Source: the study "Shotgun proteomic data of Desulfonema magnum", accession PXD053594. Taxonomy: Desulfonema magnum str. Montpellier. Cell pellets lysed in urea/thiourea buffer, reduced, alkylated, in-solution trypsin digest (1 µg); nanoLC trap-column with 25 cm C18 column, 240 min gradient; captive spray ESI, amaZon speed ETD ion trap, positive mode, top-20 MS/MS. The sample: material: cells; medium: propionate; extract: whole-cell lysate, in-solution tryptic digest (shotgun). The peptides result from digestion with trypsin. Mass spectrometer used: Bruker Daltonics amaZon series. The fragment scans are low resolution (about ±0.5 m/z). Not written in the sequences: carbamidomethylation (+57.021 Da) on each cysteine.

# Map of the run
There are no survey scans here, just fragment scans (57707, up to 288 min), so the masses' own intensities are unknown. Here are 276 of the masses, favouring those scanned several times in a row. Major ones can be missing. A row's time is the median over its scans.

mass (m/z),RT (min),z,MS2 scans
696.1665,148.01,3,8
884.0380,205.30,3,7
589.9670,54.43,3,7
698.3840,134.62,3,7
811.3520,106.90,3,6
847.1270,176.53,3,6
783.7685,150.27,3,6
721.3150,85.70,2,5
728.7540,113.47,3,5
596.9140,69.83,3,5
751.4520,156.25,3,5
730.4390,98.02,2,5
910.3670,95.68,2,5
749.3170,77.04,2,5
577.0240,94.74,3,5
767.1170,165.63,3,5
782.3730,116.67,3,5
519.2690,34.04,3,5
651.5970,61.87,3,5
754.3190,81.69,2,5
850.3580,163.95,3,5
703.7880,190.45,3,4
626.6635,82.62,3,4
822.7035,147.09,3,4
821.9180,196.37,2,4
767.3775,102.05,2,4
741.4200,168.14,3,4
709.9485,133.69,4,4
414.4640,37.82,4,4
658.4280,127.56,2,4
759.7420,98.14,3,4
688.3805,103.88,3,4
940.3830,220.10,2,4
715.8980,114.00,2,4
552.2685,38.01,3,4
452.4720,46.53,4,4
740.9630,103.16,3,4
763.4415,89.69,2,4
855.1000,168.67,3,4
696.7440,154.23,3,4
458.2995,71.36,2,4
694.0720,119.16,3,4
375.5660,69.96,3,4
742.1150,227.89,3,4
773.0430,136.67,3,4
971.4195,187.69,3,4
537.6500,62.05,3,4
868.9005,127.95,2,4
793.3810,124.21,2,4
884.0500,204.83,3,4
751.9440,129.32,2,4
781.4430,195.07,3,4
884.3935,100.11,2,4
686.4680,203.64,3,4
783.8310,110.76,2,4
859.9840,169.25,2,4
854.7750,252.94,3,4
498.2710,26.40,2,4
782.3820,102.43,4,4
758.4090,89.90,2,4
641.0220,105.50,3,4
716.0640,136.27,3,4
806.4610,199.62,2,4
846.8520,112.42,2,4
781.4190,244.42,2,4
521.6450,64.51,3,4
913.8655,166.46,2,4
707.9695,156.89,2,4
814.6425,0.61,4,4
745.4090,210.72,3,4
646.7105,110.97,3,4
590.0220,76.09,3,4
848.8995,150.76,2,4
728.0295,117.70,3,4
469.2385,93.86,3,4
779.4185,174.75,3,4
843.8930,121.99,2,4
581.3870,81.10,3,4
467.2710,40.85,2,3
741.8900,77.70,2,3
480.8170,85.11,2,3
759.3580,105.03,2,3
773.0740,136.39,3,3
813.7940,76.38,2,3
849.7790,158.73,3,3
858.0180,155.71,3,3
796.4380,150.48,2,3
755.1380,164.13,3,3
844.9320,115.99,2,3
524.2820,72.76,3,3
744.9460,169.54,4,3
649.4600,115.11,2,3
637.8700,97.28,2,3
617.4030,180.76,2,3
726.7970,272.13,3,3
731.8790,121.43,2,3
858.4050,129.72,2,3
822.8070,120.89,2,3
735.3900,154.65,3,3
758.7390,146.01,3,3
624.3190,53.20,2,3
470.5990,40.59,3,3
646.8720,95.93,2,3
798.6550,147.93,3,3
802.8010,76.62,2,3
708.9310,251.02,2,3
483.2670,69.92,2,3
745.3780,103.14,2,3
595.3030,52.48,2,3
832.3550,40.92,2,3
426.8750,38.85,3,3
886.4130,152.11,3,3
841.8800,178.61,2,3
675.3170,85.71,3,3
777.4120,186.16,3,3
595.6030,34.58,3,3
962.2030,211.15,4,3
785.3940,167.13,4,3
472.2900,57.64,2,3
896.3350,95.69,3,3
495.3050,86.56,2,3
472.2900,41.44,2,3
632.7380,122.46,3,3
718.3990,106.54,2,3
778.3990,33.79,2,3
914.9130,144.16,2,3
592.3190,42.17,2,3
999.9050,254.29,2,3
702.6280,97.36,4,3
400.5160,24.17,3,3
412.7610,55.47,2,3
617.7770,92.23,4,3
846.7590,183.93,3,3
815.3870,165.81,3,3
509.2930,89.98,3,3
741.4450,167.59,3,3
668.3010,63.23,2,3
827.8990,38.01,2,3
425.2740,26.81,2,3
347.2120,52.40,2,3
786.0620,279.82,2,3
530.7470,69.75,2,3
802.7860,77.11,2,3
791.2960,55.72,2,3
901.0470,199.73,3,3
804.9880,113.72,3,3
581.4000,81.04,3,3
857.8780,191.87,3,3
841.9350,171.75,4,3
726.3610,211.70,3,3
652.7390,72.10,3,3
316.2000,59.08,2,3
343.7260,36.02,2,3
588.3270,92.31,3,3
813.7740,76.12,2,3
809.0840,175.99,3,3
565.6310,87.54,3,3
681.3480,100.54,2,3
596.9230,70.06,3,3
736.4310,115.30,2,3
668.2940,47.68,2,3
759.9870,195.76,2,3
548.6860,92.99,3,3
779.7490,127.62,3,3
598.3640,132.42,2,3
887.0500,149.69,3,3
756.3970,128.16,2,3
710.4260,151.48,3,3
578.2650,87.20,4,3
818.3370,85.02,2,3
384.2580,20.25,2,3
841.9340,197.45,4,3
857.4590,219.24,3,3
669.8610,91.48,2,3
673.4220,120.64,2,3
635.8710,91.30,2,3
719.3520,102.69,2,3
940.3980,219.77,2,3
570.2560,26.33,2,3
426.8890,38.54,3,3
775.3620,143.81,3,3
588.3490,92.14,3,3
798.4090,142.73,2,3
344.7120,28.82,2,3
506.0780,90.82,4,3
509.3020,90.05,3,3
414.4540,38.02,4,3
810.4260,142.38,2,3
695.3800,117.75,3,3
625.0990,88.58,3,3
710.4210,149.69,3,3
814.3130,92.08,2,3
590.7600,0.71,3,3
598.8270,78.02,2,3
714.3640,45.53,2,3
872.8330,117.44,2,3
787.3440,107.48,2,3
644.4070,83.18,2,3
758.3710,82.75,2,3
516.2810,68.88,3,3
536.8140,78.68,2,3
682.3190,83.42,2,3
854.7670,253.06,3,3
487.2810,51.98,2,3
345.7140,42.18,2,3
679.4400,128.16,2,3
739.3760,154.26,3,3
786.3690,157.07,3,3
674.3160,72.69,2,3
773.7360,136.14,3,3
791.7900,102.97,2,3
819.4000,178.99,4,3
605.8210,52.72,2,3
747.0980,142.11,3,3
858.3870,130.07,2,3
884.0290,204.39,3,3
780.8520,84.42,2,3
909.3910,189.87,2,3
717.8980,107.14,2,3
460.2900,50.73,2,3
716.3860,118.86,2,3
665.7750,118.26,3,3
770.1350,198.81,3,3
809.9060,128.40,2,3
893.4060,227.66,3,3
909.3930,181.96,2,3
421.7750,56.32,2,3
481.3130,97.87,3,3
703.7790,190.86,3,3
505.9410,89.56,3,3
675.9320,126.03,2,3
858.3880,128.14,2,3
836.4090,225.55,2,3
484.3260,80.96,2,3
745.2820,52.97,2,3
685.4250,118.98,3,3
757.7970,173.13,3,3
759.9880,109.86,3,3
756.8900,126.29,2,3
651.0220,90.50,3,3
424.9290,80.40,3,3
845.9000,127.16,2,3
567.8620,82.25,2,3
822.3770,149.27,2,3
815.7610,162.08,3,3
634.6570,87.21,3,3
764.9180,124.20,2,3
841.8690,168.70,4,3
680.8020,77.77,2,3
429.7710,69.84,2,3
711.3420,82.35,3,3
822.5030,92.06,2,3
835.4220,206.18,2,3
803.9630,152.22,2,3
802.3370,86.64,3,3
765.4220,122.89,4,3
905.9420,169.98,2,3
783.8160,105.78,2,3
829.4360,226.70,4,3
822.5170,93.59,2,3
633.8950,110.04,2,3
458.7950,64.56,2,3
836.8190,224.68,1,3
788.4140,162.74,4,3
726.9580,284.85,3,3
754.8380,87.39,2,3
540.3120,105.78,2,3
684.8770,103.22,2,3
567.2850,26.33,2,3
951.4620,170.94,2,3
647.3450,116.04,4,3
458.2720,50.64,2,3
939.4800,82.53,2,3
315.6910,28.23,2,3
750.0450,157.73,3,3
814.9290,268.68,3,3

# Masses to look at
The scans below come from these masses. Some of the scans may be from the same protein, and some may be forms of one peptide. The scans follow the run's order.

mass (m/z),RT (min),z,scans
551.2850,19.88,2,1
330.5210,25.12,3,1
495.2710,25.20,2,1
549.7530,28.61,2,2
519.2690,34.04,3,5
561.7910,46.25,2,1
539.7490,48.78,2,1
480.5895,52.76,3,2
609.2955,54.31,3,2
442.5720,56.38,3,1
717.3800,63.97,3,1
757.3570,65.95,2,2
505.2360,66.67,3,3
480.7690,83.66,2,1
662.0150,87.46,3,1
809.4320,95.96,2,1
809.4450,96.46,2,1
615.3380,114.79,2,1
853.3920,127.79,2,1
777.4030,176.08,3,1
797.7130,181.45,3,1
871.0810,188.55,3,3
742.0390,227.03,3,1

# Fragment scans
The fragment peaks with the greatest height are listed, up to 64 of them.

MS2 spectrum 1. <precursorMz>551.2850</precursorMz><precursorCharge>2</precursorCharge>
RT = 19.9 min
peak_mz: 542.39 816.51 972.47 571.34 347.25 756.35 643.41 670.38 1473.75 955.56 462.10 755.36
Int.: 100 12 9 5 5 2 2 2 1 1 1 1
Best hit: EGVPKEDAEK
How sure: 99%
From: Large ribosomal subunit protein bL12 (rplL, A0A975GL12)
Fragment ions: 542.39: p-18^2+; 816.51: y7; 972.47: y9; 347.25: y3; 462.10: y4; 755.36: b7

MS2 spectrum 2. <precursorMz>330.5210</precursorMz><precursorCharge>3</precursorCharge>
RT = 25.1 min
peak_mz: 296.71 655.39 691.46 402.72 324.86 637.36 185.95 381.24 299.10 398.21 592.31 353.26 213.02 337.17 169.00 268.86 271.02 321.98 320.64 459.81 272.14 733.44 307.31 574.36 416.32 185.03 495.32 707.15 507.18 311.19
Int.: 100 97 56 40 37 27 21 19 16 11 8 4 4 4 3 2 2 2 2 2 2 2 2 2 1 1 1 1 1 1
Best hit: ANLVPPHGGK
How sure: 99%
From: sulfate adenylyltransferase (sat, A0A975BU56)
Fragment ions: 296.71: y6^2+ or b6^2+; 691.46: y7; 402.72: y8^2+; 324.86: p-18^3+; 185.95: b2; 381.24: b4-17 or y4-17; 299.10: b3; 398.21: y4 or b4; 337.17: y7-18^2+; 169.00: b2-17; 268.86: y8^3+; 459.81: y9^2+

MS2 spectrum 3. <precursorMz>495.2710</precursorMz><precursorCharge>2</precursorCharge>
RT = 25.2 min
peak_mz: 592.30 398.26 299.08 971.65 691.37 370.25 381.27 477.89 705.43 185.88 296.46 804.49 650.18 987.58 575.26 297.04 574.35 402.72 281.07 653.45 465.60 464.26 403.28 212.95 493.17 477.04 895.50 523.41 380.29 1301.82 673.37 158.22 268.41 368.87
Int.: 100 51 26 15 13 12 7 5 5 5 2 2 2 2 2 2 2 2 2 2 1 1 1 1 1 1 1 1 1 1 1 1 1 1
The same neutral mass as scan 2, at another charge and at about the same time. The peaks in common include scan 2's b2, b3 and y7.
Best hit: ANLVPPHGGK
How sure: 90%
From: sulfate adenylyltransferase (sat, A0A975BU56)
Fragment ions: 592.30: y6; 398.26: b4 or y4; 299.08: b3; 691.37: y7; 370.25: a4; 185.88: b2; 296.46: y6^2+; 804.49: y8

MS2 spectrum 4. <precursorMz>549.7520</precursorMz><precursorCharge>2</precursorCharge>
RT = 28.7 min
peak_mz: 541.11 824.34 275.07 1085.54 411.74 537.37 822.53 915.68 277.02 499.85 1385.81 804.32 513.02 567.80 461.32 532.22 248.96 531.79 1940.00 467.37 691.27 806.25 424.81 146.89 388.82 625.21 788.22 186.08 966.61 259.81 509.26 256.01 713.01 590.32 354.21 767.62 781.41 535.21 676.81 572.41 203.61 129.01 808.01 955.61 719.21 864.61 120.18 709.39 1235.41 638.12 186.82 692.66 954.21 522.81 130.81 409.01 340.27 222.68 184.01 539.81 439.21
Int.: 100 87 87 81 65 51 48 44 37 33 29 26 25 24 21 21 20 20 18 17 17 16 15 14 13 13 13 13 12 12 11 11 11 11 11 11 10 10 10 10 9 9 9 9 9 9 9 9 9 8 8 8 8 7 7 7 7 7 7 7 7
Best hit: FEMTEADKK
How sure: 99%
From: sulfate adenylyltransferase (sat, A0A975BU56)
Fragment ions: 541.11: p-18^2+; 824.34: b7; 275.07: y2; 411.74: y7^2+; 822.53: y7; 277.02: b2; 804.32: y7-18; 461.32: y4; 248.96: a2; 691.27: y6; 806.25: b7-18; 146.89: y1; 509.26: b4; 590.32: y5; 129.01: y1-18; 709.39: b6; 638.12: b5

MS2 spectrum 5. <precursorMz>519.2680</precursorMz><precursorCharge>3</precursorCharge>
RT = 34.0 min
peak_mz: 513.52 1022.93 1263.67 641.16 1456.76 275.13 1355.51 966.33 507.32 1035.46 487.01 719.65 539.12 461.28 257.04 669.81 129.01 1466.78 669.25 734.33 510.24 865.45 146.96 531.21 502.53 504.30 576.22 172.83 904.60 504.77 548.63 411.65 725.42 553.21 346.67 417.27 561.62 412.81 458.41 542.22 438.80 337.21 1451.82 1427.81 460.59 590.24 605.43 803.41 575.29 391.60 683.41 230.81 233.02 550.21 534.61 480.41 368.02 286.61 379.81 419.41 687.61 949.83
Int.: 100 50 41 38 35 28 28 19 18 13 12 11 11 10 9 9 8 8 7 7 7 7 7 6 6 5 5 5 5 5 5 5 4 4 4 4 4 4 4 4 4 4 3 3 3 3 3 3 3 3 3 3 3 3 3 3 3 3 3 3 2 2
Against scan 4, this peptide measures about 457.29 Da heavier. Shared peaks include scan 4's y1, y2, y4, y5 and y7^2+. Moved by the same mass: scan 4's b2 to 734.33 (b6 here), b4 to 966.33 (b8 here).
Best hit: VTEKFEMTEADKK
How sure: 99%
From: sulfate adenylyltransferase (sat, A0A975BU56)
Fragment ions: 513.52: p-18^3+; 641.16: b11^2+; 1456.76: y12; 275.13: y2; 1355.51: y11; 966.33: b8; 719.65: y12-18^2+; 539.12: b9-18^2+; 461.28: y4; 257.04: y2-18; 669.81: y11-17^2+ or y11-18^2+; 129.01: y1-18; 734.33: b6; 865.45: b7; 146.96: y1; 411.65: y7^2+; 590.24: y5

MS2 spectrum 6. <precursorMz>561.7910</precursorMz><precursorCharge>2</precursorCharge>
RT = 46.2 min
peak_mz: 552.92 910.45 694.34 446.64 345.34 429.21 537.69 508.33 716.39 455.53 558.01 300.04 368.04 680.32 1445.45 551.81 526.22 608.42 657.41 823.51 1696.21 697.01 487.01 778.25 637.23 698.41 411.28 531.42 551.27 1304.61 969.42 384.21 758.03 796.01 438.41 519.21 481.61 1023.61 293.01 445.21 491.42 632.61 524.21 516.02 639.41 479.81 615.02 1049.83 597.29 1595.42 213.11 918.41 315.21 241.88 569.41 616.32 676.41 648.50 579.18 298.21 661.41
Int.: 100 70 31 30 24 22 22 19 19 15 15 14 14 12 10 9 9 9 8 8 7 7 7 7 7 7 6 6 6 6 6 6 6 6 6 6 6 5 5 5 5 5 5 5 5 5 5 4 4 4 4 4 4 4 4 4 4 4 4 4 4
Best hit: VLSEGEYPTK
How sure: 99%
From: sulfate adenylyltransferase (sat, A0A975BU56)
Fragment ions: 552.92: p-18^2+; 910.45: y8; 694.34: y6; 446.64: y8-18^2+; 345.34: y3; 429.21: b4; 508.33: y4; 455.53: y8^2+; 300.04: b3; 823.51: y7; 778.25: b7; 637.23: y5; 411.28: b4-18; 1023.61: y9; 597.29: b6-18; 213.11: b2; 676.41: y6-18

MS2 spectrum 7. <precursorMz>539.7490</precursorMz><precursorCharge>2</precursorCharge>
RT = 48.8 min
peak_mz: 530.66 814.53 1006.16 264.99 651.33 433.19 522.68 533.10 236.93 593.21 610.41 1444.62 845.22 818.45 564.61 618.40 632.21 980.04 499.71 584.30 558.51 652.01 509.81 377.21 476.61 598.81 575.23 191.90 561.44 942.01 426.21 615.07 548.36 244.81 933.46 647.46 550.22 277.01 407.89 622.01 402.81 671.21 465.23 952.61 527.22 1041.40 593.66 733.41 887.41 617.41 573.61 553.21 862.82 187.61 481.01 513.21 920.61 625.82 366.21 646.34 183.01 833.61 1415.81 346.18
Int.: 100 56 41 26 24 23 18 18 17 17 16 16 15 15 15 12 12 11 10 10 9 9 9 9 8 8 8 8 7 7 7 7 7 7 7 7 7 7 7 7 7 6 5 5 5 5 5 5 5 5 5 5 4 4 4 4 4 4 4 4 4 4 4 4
Best hit: YTYFASQAK
How sure: 98%
From: Rubrerythrin (rbr2, A0A975BWH1)
Fragment ions: 530.66: p-18^2+; 814.53: y7; 264.99: b2; 651.33: y6; 433.19: y4; 236.93: a2; 575.23: b4; 407.89: y7^2+; 733.41: b6; 646.34: b5; 346.18: y3

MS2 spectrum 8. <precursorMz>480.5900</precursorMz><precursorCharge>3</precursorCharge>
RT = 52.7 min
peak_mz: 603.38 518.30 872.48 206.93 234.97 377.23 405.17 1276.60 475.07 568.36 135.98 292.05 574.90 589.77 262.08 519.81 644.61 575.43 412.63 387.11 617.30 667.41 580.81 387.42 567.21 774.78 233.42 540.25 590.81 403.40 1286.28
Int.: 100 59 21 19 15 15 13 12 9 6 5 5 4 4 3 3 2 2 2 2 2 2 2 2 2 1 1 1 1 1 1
Best hit: YAGIYVRPEESR
How sure: 99%
From: sulfate adenylyltransferase (sat, A0A975BU56)
Fragment ions: 603.38: y10^2+; 518.30: y8^2+; 872.48: y7; 206.93: a2; 234.97: b2; 377.23: a4; 405.17: b4; 1276.60: y11; 568.36: b5; 292.05: b3; 574.90: y9^2+; 589.77: b10^2+; 262.08: y2; 412.63: b7^2+; 617.30: y5; 667.41: b6

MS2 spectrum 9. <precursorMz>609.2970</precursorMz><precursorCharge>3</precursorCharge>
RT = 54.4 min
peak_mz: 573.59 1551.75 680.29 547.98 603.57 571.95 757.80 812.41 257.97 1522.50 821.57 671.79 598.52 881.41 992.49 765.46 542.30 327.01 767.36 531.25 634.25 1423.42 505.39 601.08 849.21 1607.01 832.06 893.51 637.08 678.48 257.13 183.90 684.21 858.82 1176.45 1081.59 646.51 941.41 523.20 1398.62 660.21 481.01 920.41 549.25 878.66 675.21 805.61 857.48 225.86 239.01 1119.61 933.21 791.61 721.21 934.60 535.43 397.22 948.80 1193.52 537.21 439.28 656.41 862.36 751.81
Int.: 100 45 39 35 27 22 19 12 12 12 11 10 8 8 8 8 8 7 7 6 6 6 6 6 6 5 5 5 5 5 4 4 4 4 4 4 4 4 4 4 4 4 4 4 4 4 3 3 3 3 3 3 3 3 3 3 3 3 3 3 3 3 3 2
Best hit: IAKDDHPGVQMVMEQK
How sure: 99%
From: sulfate adenylyltransferase (sat, A0A975BU56)
Fragment ions: 573.59: y10^2+; 1551.75: b14; 680.29: b6; 547.98: y14^3+; 603.57: p-18^3+; 571.95: y15^3+; 757.80: y13^2+; 812.41: y14-18^2+; 821.57: y14^2+; 992.49: y8; 765.46: y6; 767.36: b14-18^2+; 531.25: b10^2+; 634.25: y5; 893.51: y7; 257.13: y2-18; 646.51: b12^2+; 1398.62: y12

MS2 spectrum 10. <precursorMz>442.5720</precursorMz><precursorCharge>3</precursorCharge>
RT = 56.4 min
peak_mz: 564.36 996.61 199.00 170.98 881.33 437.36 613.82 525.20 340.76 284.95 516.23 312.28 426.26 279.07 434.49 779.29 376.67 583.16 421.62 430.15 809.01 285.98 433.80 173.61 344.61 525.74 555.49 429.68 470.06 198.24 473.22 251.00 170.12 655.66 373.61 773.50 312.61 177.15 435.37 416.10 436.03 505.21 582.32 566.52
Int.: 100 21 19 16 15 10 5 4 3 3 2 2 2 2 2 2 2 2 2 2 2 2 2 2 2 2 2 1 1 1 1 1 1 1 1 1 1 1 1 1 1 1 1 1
Best hit: VVMGCVGPTHLR
How sure: 99%
From: 4-hydroxybenzoyl-CoA reductase, beta subunit (hcrB, A0A975BX01)
Fragment ions: 564.36: y10^2+; 996.61: y9; 199.00: b2; 170.98: a2; 613.82: y11^2+; 340.76: y6^2+

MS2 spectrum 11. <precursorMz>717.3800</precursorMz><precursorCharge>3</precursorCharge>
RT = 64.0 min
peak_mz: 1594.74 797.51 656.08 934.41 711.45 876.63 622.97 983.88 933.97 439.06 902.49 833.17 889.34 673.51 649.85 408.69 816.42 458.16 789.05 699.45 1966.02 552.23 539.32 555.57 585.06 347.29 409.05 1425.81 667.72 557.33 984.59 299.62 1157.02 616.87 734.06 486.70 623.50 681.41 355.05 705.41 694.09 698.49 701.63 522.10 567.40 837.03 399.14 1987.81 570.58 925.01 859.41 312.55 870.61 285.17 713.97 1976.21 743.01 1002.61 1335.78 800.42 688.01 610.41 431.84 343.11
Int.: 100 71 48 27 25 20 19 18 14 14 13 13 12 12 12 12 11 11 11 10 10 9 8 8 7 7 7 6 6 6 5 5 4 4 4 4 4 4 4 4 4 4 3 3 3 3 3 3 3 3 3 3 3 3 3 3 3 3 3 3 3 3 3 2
Best hit: ALVDSAPAPVKEGVPKEDAEK
How sure: 99%
From: Large ribosomal subunit protein bL12 (rplL, A0A975GL12)
Fragment ions: 797.51: y15^2+; 656.08: y19^3+ or y12-18^2+; 934.41: y18^2+; 711.45: p-18^3+; 876.63: y17^2+; 622.97: y18^3+; 983.88: y19^2+; 902.49: b18^2+; 833.17: y16^2+; 408.69: y7^2+; 816.42: y7; 458.16: y8^2+ or a5; 1966.02: y19; 539.32: b6-18; 347.29: y3; 1425.81: y13; 557.33: b6; 486.70: y9^2+; 399.14: b4; 925.01: y18-18^2+; 1002.61: b20^2+

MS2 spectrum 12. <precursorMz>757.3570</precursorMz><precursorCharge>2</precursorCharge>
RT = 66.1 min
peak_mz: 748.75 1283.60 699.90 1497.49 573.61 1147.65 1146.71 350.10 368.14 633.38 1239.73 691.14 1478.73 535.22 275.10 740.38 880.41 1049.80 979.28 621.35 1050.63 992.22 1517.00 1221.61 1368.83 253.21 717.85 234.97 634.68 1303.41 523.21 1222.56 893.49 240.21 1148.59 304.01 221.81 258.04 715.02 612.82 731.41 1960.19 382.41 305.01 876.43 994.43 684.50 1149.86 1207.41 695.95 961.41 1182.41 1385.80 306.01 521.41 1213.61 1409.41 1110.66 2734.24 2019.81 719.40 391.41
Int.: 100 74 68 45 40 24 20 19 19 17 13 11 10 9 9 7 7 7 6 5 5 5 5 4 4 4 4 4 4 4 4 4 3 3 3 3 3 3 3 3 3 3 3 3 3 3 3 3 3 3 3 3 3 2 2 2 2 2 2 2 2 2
Relative to scan 9, this peptide measures about 312.17 Da lighter. Recurring here: scan 9's y7 and y10^2+. Shifted by that mass: scan 9's b6 to 368.14 (b3 here), b14 to 1239.73 (b11 here).
Best hit: DDHPGVQMVMEQK
How sure: 99%
From: sulfate adenylyltransferase (sat, A0A975BU56)
Fragment ions: 748.75: p-18^2+; 1283.60: y11; 699.90: y12^2+; 573.61: y10^2+; 1146.71: y10; 350.10: b3-18; 368.14: b3; 633.38: y11-18^2+; 1239.73: b11; 691.14: y12-18^2+; 535.22: y4; 275.10: y2; 880.41: b8; 979.28: b9; 621.35: b6; 1221.61: b11-18; 893.49: y7; 258.04: y2-17; 731.41: b7-18; 876.43: y7-17; 684.50: b12^2+; 961.41: b9-18; 1110.66: b10

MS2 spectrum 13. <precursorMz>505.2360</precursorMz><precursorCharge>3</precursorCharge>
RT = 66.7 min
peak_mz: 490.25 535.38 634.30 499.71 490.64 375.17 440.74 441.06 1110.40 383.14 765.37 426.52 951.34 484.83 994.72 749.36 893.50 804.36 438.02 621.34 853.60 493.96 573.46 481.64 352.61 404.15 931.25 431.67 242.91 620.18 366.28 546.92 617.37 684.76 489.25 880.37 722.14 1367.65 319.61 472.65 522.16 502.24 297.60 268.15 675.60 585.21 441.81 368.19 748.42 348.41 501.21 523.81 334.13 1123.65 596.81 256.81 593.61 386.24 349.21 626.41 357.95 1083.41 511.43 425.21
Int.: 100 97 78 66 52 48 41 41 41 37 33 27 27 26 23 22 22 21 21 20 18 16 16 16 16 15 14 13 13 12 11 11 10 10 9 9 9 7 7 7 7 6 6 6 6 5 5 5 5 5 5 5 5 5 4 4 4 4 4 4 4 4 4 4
The same neutral mass as scan 12, at another charge. Recurring here: that scan's b3, b6, b8, b10, b12^2+, y4 and y7.
Best hit: DDHPGVQMVMEQK
How sure: 99%
From: sulfate adenylyltransferase (sat, A0A975BU56)
Fragment ions: 490.25: b9^2+; 535.38: y4; 634.30: y5; 375.17: b7^2+; 440.74: b8^2+; 1110.40: b10; 383.14: y6^2+; 765.37: y6; 749.36: b7; 893.50: y7; 621.34: b6; 481.64: b9-18^2+ or b9-17^2+; 404.15: y3; 431.67: b8-18^2+; 620.18: b11^2+; 366.28: b7-18^2+; 546.92: b10-18^2+; 617.37: y5-17; 684.76: b12^2+; 880.37: b8; 1367.65: b12; 522.16: b5; 268.15: y4^2+; 368.19: b3; 748.42: y6-17; 386.24: y3-18

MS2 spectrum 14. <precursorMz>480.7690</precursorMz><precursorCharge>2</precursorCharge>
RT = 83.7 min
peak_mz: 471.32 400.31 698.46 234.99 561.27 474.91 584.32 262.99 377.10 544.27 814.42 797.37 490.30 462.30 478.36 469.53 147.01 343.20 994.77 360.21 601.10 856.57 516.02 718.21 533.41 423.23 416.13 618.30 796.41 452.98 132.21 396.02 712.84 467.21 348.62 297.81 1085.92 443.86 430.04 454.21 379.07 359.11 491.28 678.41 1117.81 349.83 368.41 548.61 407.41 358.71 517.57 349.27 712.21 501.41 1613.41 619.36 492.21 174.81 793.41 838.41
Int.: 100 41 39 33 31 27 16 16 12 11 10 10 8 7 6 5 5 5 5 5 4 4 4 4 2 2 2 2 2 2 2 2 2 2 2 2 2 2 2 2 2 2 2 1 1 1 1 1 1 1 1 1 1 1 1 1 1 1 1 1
Best hit: DFNLAGPVK
How sure: 99%
From: sulfate adenylyltransferase (sat, A0A975BU56)
Fragment ions: 471.32: y5; 400.31: y4; 698.46: y7; 234.99: a2; 561.27: b5; 584.32: y6; 262.99: b2; 377.10: b3; 544.27: b5-17; 814.42: b8; 797.37: b8-17; 490.30: b4; 462.30: a4; 147.01: y1; 343.20: y3; 360.21: b3-17; 533.41: a5; 423.23: y8^2+; 618.30: b6; 796.41: b8-18; 359.11: b3-18; 491.28: b4 iso1; 619.36: b6 iso1

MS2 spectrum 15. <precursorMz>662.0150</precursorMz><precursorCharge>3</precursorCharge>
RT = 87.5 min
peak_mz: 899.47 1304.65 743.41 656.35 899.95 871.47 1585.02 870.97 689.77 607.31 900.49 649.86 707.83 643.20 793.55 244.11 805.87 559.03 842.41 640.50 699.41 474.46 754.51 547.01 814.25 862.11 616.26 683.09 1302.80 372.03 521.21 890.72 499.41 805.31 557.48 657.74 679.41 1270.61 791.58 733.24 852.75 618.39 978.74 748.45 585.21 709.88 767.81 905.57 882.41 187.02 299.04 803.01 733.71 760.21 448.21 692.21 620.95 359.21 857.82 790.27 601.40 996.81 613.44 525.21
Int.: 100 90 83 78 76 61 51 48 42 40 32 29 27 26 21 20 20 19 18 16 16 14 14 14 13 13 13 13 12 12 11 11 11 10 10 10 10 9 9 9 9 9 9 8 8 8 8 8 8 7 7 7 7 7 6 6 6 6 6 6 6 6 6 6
Best hit: SVNVVASSEDKNFSYIPK
How sure: 99%
From: Phosphoserine aminotransferase (serC, A0A975BW58)
Fragment ions: 899.47: y16^2+; 743.41: y13^2+; 656.35: p-18^3+; 1585.02: y14; 870.97: b16^2+; 689.77: b13^2+; 607.31: y5; 707.83: y12^2+; 244.11: y2; 559.03: b11^2+; 842.41: y15^2+; 640.50: b7-17; 754.51: y6; 814.25: b15^2+; 862.11: b16-18^2+; 616.26: b12^2+; 499.41: b5; 805.31: b15-18^2+; 733.24: b14^2+; 187.02: b2; 620.95: y10^2+; 996.81: y8

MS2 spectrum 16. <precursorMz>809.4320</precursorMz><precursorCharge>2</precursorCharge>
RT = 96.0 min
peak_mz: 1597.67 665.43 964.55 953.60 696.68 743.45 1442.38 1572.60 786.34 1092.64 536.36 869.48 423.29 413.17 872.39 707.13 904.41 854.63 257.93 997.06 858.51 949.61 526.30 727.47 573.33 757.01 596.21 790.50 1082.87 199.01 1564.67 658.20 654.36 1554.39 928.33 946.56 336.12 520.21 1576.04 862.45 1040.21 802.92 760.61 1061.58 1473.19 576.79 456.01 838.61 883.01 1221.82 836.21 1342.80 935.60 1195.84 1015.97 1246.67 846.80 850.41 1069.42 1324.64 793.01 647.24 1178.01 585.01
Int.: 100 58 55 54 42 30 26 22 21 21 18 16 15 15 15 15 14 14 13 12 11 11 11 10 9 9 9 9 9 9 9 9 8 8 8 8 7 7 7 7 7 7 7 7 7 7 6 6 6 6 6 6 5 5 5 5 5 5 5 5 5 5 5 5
Best hit: LLIGEKPSDELFEK
How sure: 99%
From: 4-hydroxybenzoyl-CoA reductase, beta subunit (hcrB, A0A975BX01)
Fragment ions: 665.43: y5; 964.55: y8; 953.60: b9; 696.68: y12^2+; 1092.64: y9; 536.36: y4; 423.29: y3; 526.30: b5; 654.36: b6; 946.56: y8-18; 838.61: b8; 1342.80: b12; 935.60: b9-18; 1195.84: b11; 850.41: y7-17; 1324.64: b12-18

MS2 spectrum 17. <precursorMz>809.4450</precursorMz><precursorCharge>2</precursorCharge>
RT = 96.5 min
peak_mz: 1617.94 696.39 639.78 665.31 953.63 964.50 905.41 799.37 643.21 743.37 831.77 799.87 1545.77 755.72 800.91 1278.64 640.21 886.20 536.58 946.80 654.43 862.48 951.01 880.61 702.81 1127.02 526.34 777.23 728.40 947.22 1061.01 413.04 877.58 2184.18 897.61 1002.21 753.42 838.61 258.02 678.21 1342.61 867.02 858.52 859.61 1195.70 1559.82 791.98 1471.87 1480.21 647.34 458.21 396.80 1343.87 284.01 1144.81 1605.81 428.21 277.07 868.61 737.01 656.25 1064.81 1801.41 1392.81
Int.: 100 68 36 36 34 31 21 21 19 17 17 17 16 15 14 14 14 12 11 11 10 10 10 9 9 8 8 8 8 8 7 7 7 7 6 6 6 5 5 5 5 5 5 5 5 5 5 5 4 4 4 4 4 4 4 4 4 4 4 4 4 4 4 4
The same precursor as scan 16 and at about the same time. The peaks in common include that scan's b6, b8, b9, b11, b12, y5, y8 and y12^2+.
Best hit: LLIGEKPSDELFEK
How sure: 99%
From: 4-hydroxybenzoyl-CoA reductase, beta subunit (hcrB, A0A975BX01)
Fragment ions: 696.39: y12^2+; 639.78: y11^2+; 665.31: y5; 953.63: b9; 964.50: y8; 1278.64: y11; 654.43: b6; 526.34: b5; 838.61: b8; 1342.61: b12; 1195.70: b11; 1471.87: b13; 647.34: y5-18

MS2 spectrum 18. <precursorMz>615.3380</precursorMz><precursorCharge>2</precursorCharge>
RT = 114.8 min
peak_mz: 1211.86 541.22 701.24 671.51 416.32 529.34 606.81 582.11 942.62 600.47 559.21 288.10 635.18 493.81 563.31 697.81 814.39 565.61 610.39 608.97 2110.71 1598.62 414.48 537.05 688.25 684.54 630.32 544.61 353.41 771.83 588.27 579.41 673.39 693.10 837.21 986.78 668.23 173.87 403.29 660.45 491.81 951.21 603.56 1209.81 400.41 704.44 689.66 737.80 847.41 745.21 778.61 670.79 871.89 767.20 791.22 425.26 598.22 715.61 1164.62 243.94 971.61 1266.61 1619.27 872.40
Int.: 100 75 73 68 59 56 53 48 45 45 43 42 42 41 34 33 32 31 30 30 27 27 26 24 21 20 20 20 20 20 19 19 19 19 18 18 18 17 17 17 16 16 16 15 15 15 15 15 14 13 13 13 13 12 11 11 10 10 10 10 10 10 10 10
Best hit: GWSEVAALQLR
How sure: 99%
From: sulfate adenylyltransferase (sat, A0A975BU56)
Fragment ions: 541.22: b5-18; 701.24: b7; 671.51: y6; 416.32: y3; 529.34: y4; 606.81: p-18^2+; 942.62: b9; 600.47: y5; 559.21: b5; 288.10: y2; 493.81: y9^2+; 814.39: b8; 630.32: b6; 673.39: a7; 986.78: y9; 243.94: b2

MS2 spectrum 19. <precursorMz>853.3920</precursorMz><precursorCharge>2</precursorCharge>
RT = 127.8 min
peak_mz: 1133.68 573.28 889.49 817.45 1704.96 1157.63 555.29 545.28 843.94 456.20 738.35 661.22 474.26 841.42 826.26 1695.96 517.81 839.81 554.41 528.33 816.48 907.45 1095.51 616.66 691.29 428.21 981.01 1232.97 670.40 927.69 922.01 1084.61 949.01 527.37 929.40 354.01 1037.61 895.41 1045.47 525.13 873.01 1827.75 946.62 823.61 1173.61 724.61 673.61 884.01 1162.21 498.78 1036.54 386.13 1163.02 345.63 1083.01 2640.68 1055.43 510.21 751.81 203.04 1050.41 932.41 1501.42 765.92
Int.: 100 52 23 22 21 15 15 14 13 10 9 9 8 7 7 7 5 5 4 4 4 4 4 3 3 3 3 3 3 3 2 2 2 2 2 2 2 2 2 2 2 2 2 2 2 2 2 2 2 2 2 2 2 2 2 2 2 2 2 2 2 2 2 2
Best hit: MVEGGVPFPMLSDGGGR
How sure: 90%
From: Alkyl hydroperoxide reductase C (dnm_067830, A0A975BSN9)
Fragment ions: 1133.68: y11; 573.28: b6; 889.49: y9; 817.45: b8; 555.29: b6-18; 545.28: a6; 843.94: p-18^2+; 456.20: b5-18; 738.35: y15^2+; 661.22: y7; 474.26: b5; 670.40: b7; 1045.47: b10; 1036.54: y10

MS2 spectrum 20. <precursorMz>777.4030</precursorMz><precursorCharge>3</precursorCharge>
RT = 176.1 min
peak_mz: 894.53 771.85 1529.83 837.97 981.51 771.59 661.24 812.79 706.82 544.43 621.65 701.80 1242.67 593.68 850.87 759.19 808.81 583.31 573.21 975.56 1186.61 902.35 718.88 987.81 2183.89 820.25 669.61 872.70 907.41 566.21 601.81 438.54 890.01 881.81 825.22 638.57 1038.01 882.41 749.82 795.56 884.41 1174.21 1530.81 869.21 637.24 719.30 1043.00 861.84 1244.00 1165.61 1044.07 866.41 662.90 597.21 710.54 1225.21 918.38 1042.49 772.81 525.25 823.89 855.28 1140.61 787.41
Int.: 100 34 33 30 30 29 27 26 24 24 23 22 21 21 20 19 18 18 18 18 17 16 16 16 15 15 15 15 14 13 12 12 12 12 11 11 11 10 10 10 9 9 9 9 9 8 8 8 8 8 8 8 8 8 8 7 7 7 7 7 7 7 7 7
Best hit: EKGDLIMMGIGGFSPLTGFMTK
How sure: 99%
From: sulfate adenylyltransferase (sat, A0A975BU56)
Fragment ions: 894.53: y8; 837.97: y16^2+; 981.51: y9; 771.59: p-18^3+; 706.82: y14^2+; 621.65: y12^2+; 1242.67: y12; 583.31: y5; 573.21: b11^2+; 975.56: b9; 718.88: b14^2+; 669.61: y13-18^2+; 566.21: y5-17; 601.81: b12^2+; 918.38: b8; 1042.49: b20^2+; 525.25: b5-18; 823.89: b16^2+; 787.41: b7

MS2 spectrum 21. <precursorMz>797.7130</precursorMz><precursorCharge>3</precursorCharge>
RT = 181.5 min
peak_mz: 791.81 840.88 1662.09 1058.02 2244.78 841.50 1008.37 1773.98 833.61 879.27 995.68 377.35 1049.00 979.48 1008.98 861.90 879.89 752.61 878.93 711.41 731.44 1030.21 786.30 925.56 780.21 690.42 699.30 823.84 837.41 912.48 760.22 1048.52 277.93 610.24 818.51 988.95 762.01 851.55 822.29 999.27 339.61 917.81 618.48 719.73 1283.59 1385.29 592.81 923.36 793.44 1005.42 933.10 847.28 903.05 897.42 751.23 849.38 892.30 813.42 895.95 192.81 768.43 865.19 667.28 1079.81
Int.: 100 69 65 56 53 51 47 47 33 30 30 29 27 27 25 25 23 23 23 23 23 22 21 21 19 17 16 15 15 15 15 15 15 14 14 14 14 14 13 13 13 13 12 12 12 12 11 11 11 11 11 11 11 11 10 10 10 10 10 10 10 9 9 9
Best hit: NSMYNTPPCFAIYTIQLVMK
How sure: 99%
From: Phosphoserine aminotransferase (serC, A0A975BW58)
Fragment ions: 791.81: p-18^3+; 840.88: y14^2+; 1008.37: b17^2+; 1773.98: b15; 995.68: y8; 377.35: y3; 711.41: b6; 731.44: y6; 1030.21: y17^2+; 699.30: b12^2+; 1048.52: b9-17 or b18-18^2+; 610.24: b5; 999.27: b17-18^2+; 618.48: y5; 1283.59: b11

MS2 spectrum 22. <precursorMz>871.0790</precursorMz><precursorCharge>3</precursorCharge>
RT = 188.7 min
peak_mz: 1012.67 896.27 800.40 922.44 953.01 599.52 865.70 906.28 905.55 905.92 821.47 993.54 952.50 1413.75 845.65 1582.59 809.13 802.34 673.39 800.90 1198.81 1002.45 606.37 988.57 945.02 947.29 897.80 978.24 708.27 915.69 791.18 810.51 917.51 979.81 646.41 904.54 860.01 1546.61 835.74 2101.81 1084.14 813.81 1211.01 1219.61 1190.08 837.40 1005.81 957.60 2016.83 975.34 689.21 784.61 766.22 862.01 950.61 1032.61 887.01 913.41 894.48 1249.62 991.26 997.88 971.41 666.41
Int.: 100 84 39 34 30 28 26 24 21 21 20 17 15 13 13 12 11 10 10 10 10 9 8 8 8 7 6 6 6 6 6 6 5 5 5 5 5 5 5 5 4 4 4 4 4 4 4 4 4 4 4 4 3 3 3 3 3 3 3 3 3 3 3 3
Best hit: GVCEDFLTADGTFWPIPVTLSASK
How sure: 90%
From: sulfate adenylyltransferase (sat, A0A975BU56)
Fragment ions: 1012.67: y10; 896.27: y17^2+; 800.40: b14^2+; 922.44: b8; 953.01: y18^2+; 905.55: b16^2+; 821.47: b7; 993.54: b9; 1413.75: b13; 845.65: y16^2+; 673.39: y12^2+; 1198.81: y11; 606.37: y6; 945.02: b17-18^2+; 708.27: b6; 915.69: y9; 904.54: b8-18; 784.61: y8-18; 887.01: y17-18^2+; 894.48: a8

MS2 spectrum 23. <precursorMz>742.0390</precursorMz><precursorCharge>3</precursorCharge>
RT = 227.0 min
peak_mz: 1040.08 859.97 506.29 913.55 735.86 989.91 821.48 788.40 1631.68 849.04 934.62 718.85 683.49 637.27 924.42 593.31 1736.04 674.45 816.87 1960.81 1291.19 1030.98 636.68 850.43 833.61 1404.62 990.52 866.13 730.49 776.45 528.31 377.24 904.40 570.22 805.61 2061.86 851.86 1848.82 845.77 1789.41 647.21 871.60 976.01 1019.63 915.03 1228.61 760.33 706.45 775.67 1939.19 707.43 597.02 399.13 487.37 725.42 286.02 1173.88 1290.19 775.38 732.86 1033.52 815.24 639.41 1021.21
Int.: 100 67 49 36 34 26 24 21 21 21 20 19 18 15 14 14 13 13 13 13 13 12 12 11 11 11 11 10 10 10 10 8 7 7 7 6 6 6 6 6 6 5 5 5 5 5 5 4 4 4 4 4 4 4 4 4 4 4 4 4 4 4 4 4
Best hit: ADVIEFIANMSVLDLSEMVK
How sure: 99%
From: Large ribosomal subunit protein bL12 (rplL, A0A975GL12)
Fragment ions: 859.97: b16^2+; 506.29: y4; 913.55: y16^2+; 735.86: p-18^3+; 989.91: b18^2+; 821.48: y7; 788.40: b7; 849.04: y15^2+; 934.62: y8; 718.85: y13^2+; 683.49: y12^2+; 637.27: b12-18^2+ or b12-17^2+; 924.42: b17^2+; 593.31: y5; 674.45: y12-18^2+; 816.87: b15^2+; 1030.98: b19-18^2+ or b19-17^2+; 528.31: b5; 377.24: y3; 904.40: y16-18^2+; 1019.63: y18^2+; 706.45: y6; 775.67: y14^2+; 1939.19: y17; 399.13: b4; 487.37: b9^2+; 286.02: b3; 1033.52: y9

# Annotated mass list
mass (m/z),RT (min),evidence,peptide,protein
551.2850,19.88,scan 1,EGVPKEDAEK,rplL
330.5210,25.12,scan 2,ANLVPPHGGK,sat
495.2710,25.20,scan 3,ANLVPPHGGK,sat
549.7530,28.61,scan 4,FEMTEADKK,sat
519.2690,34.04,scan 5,VTEKFEMTEADKK,sat
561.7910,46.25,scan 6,VLSEGEYPTK,sat
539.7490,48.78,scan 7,YTYFASQAK,rbr2
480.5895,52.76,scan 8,YAGIYVRPEESR,sat
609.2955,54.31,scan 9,IAKDDHPGVQMVMEQK,sat
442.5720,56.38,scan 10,VVMGCVGPTHLR,hcrB
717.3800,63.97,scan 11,ALVDSAPAPVKEGVPKEDAEK,rplL
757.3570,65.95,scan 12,DDHPGVQMVMEQK,sat
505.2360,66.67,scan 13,DDHPGVQMVMEQK,sat
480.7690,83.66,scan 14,DFNLAGPVK,sat
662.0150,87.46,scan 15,SVNVVASSEDKNFSYIPK,serC
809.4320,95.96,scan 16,LLIGEKPSDELFEK,hcrB
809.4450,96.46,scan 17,LLIGEKPSDELFEK,hcrB
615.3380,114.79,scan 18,GWSEVAALQLR,sat
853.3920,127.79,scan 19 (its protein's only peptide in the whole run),MVEGGVPFPMLSDGGGR,Alkyl hydroperoxide reductase C (A0A975BSN9) (rests on one peptide)
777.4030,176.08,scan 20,EKGDLIMMGIGGFSPLTGFMTK,sat
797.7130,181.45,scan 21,NSMYNTPPCFAIYTIQLVMK,serC
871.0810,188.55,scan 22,GVCEDFLTADGTFWPIPVTLSASK,sat
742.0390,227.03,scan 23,ADVIEFIANMSVLDLSEMVK,rplL

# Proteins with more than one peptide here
- Scans 1, 11 and 23: 3 peptides of Large ribosomal subunit protein bL12 (rplL, A0A975GL12). These scans cover residues 7-26 and 93-113 of its 128 residues.
- Scans 2, 3, 4, 5, 6, 8, 9, 12, 13, 14, 18, 20 and 22: 11 peptides of sulfate adenylyltransferase (sat, A0A975BU56). These scans cover residues 2-11, 42-63, 68-91, 119-131, 152-198 and 205-215 of its 424 residues.
- Scans 10, 16 and 17: 2 peptides of 4-hydroxybenzoyl-CoA reductase, beta subunit (hcrB, A0A975BX01). These scans cover residues 217-228 and 235-248 of its 293 residues.
- Scans 15 and 21: 2 peptides of Phosphoserine aminotransferase (serC, A0A975BW58). These scans cover residues 118-135 and 234-253 of its 362 residues.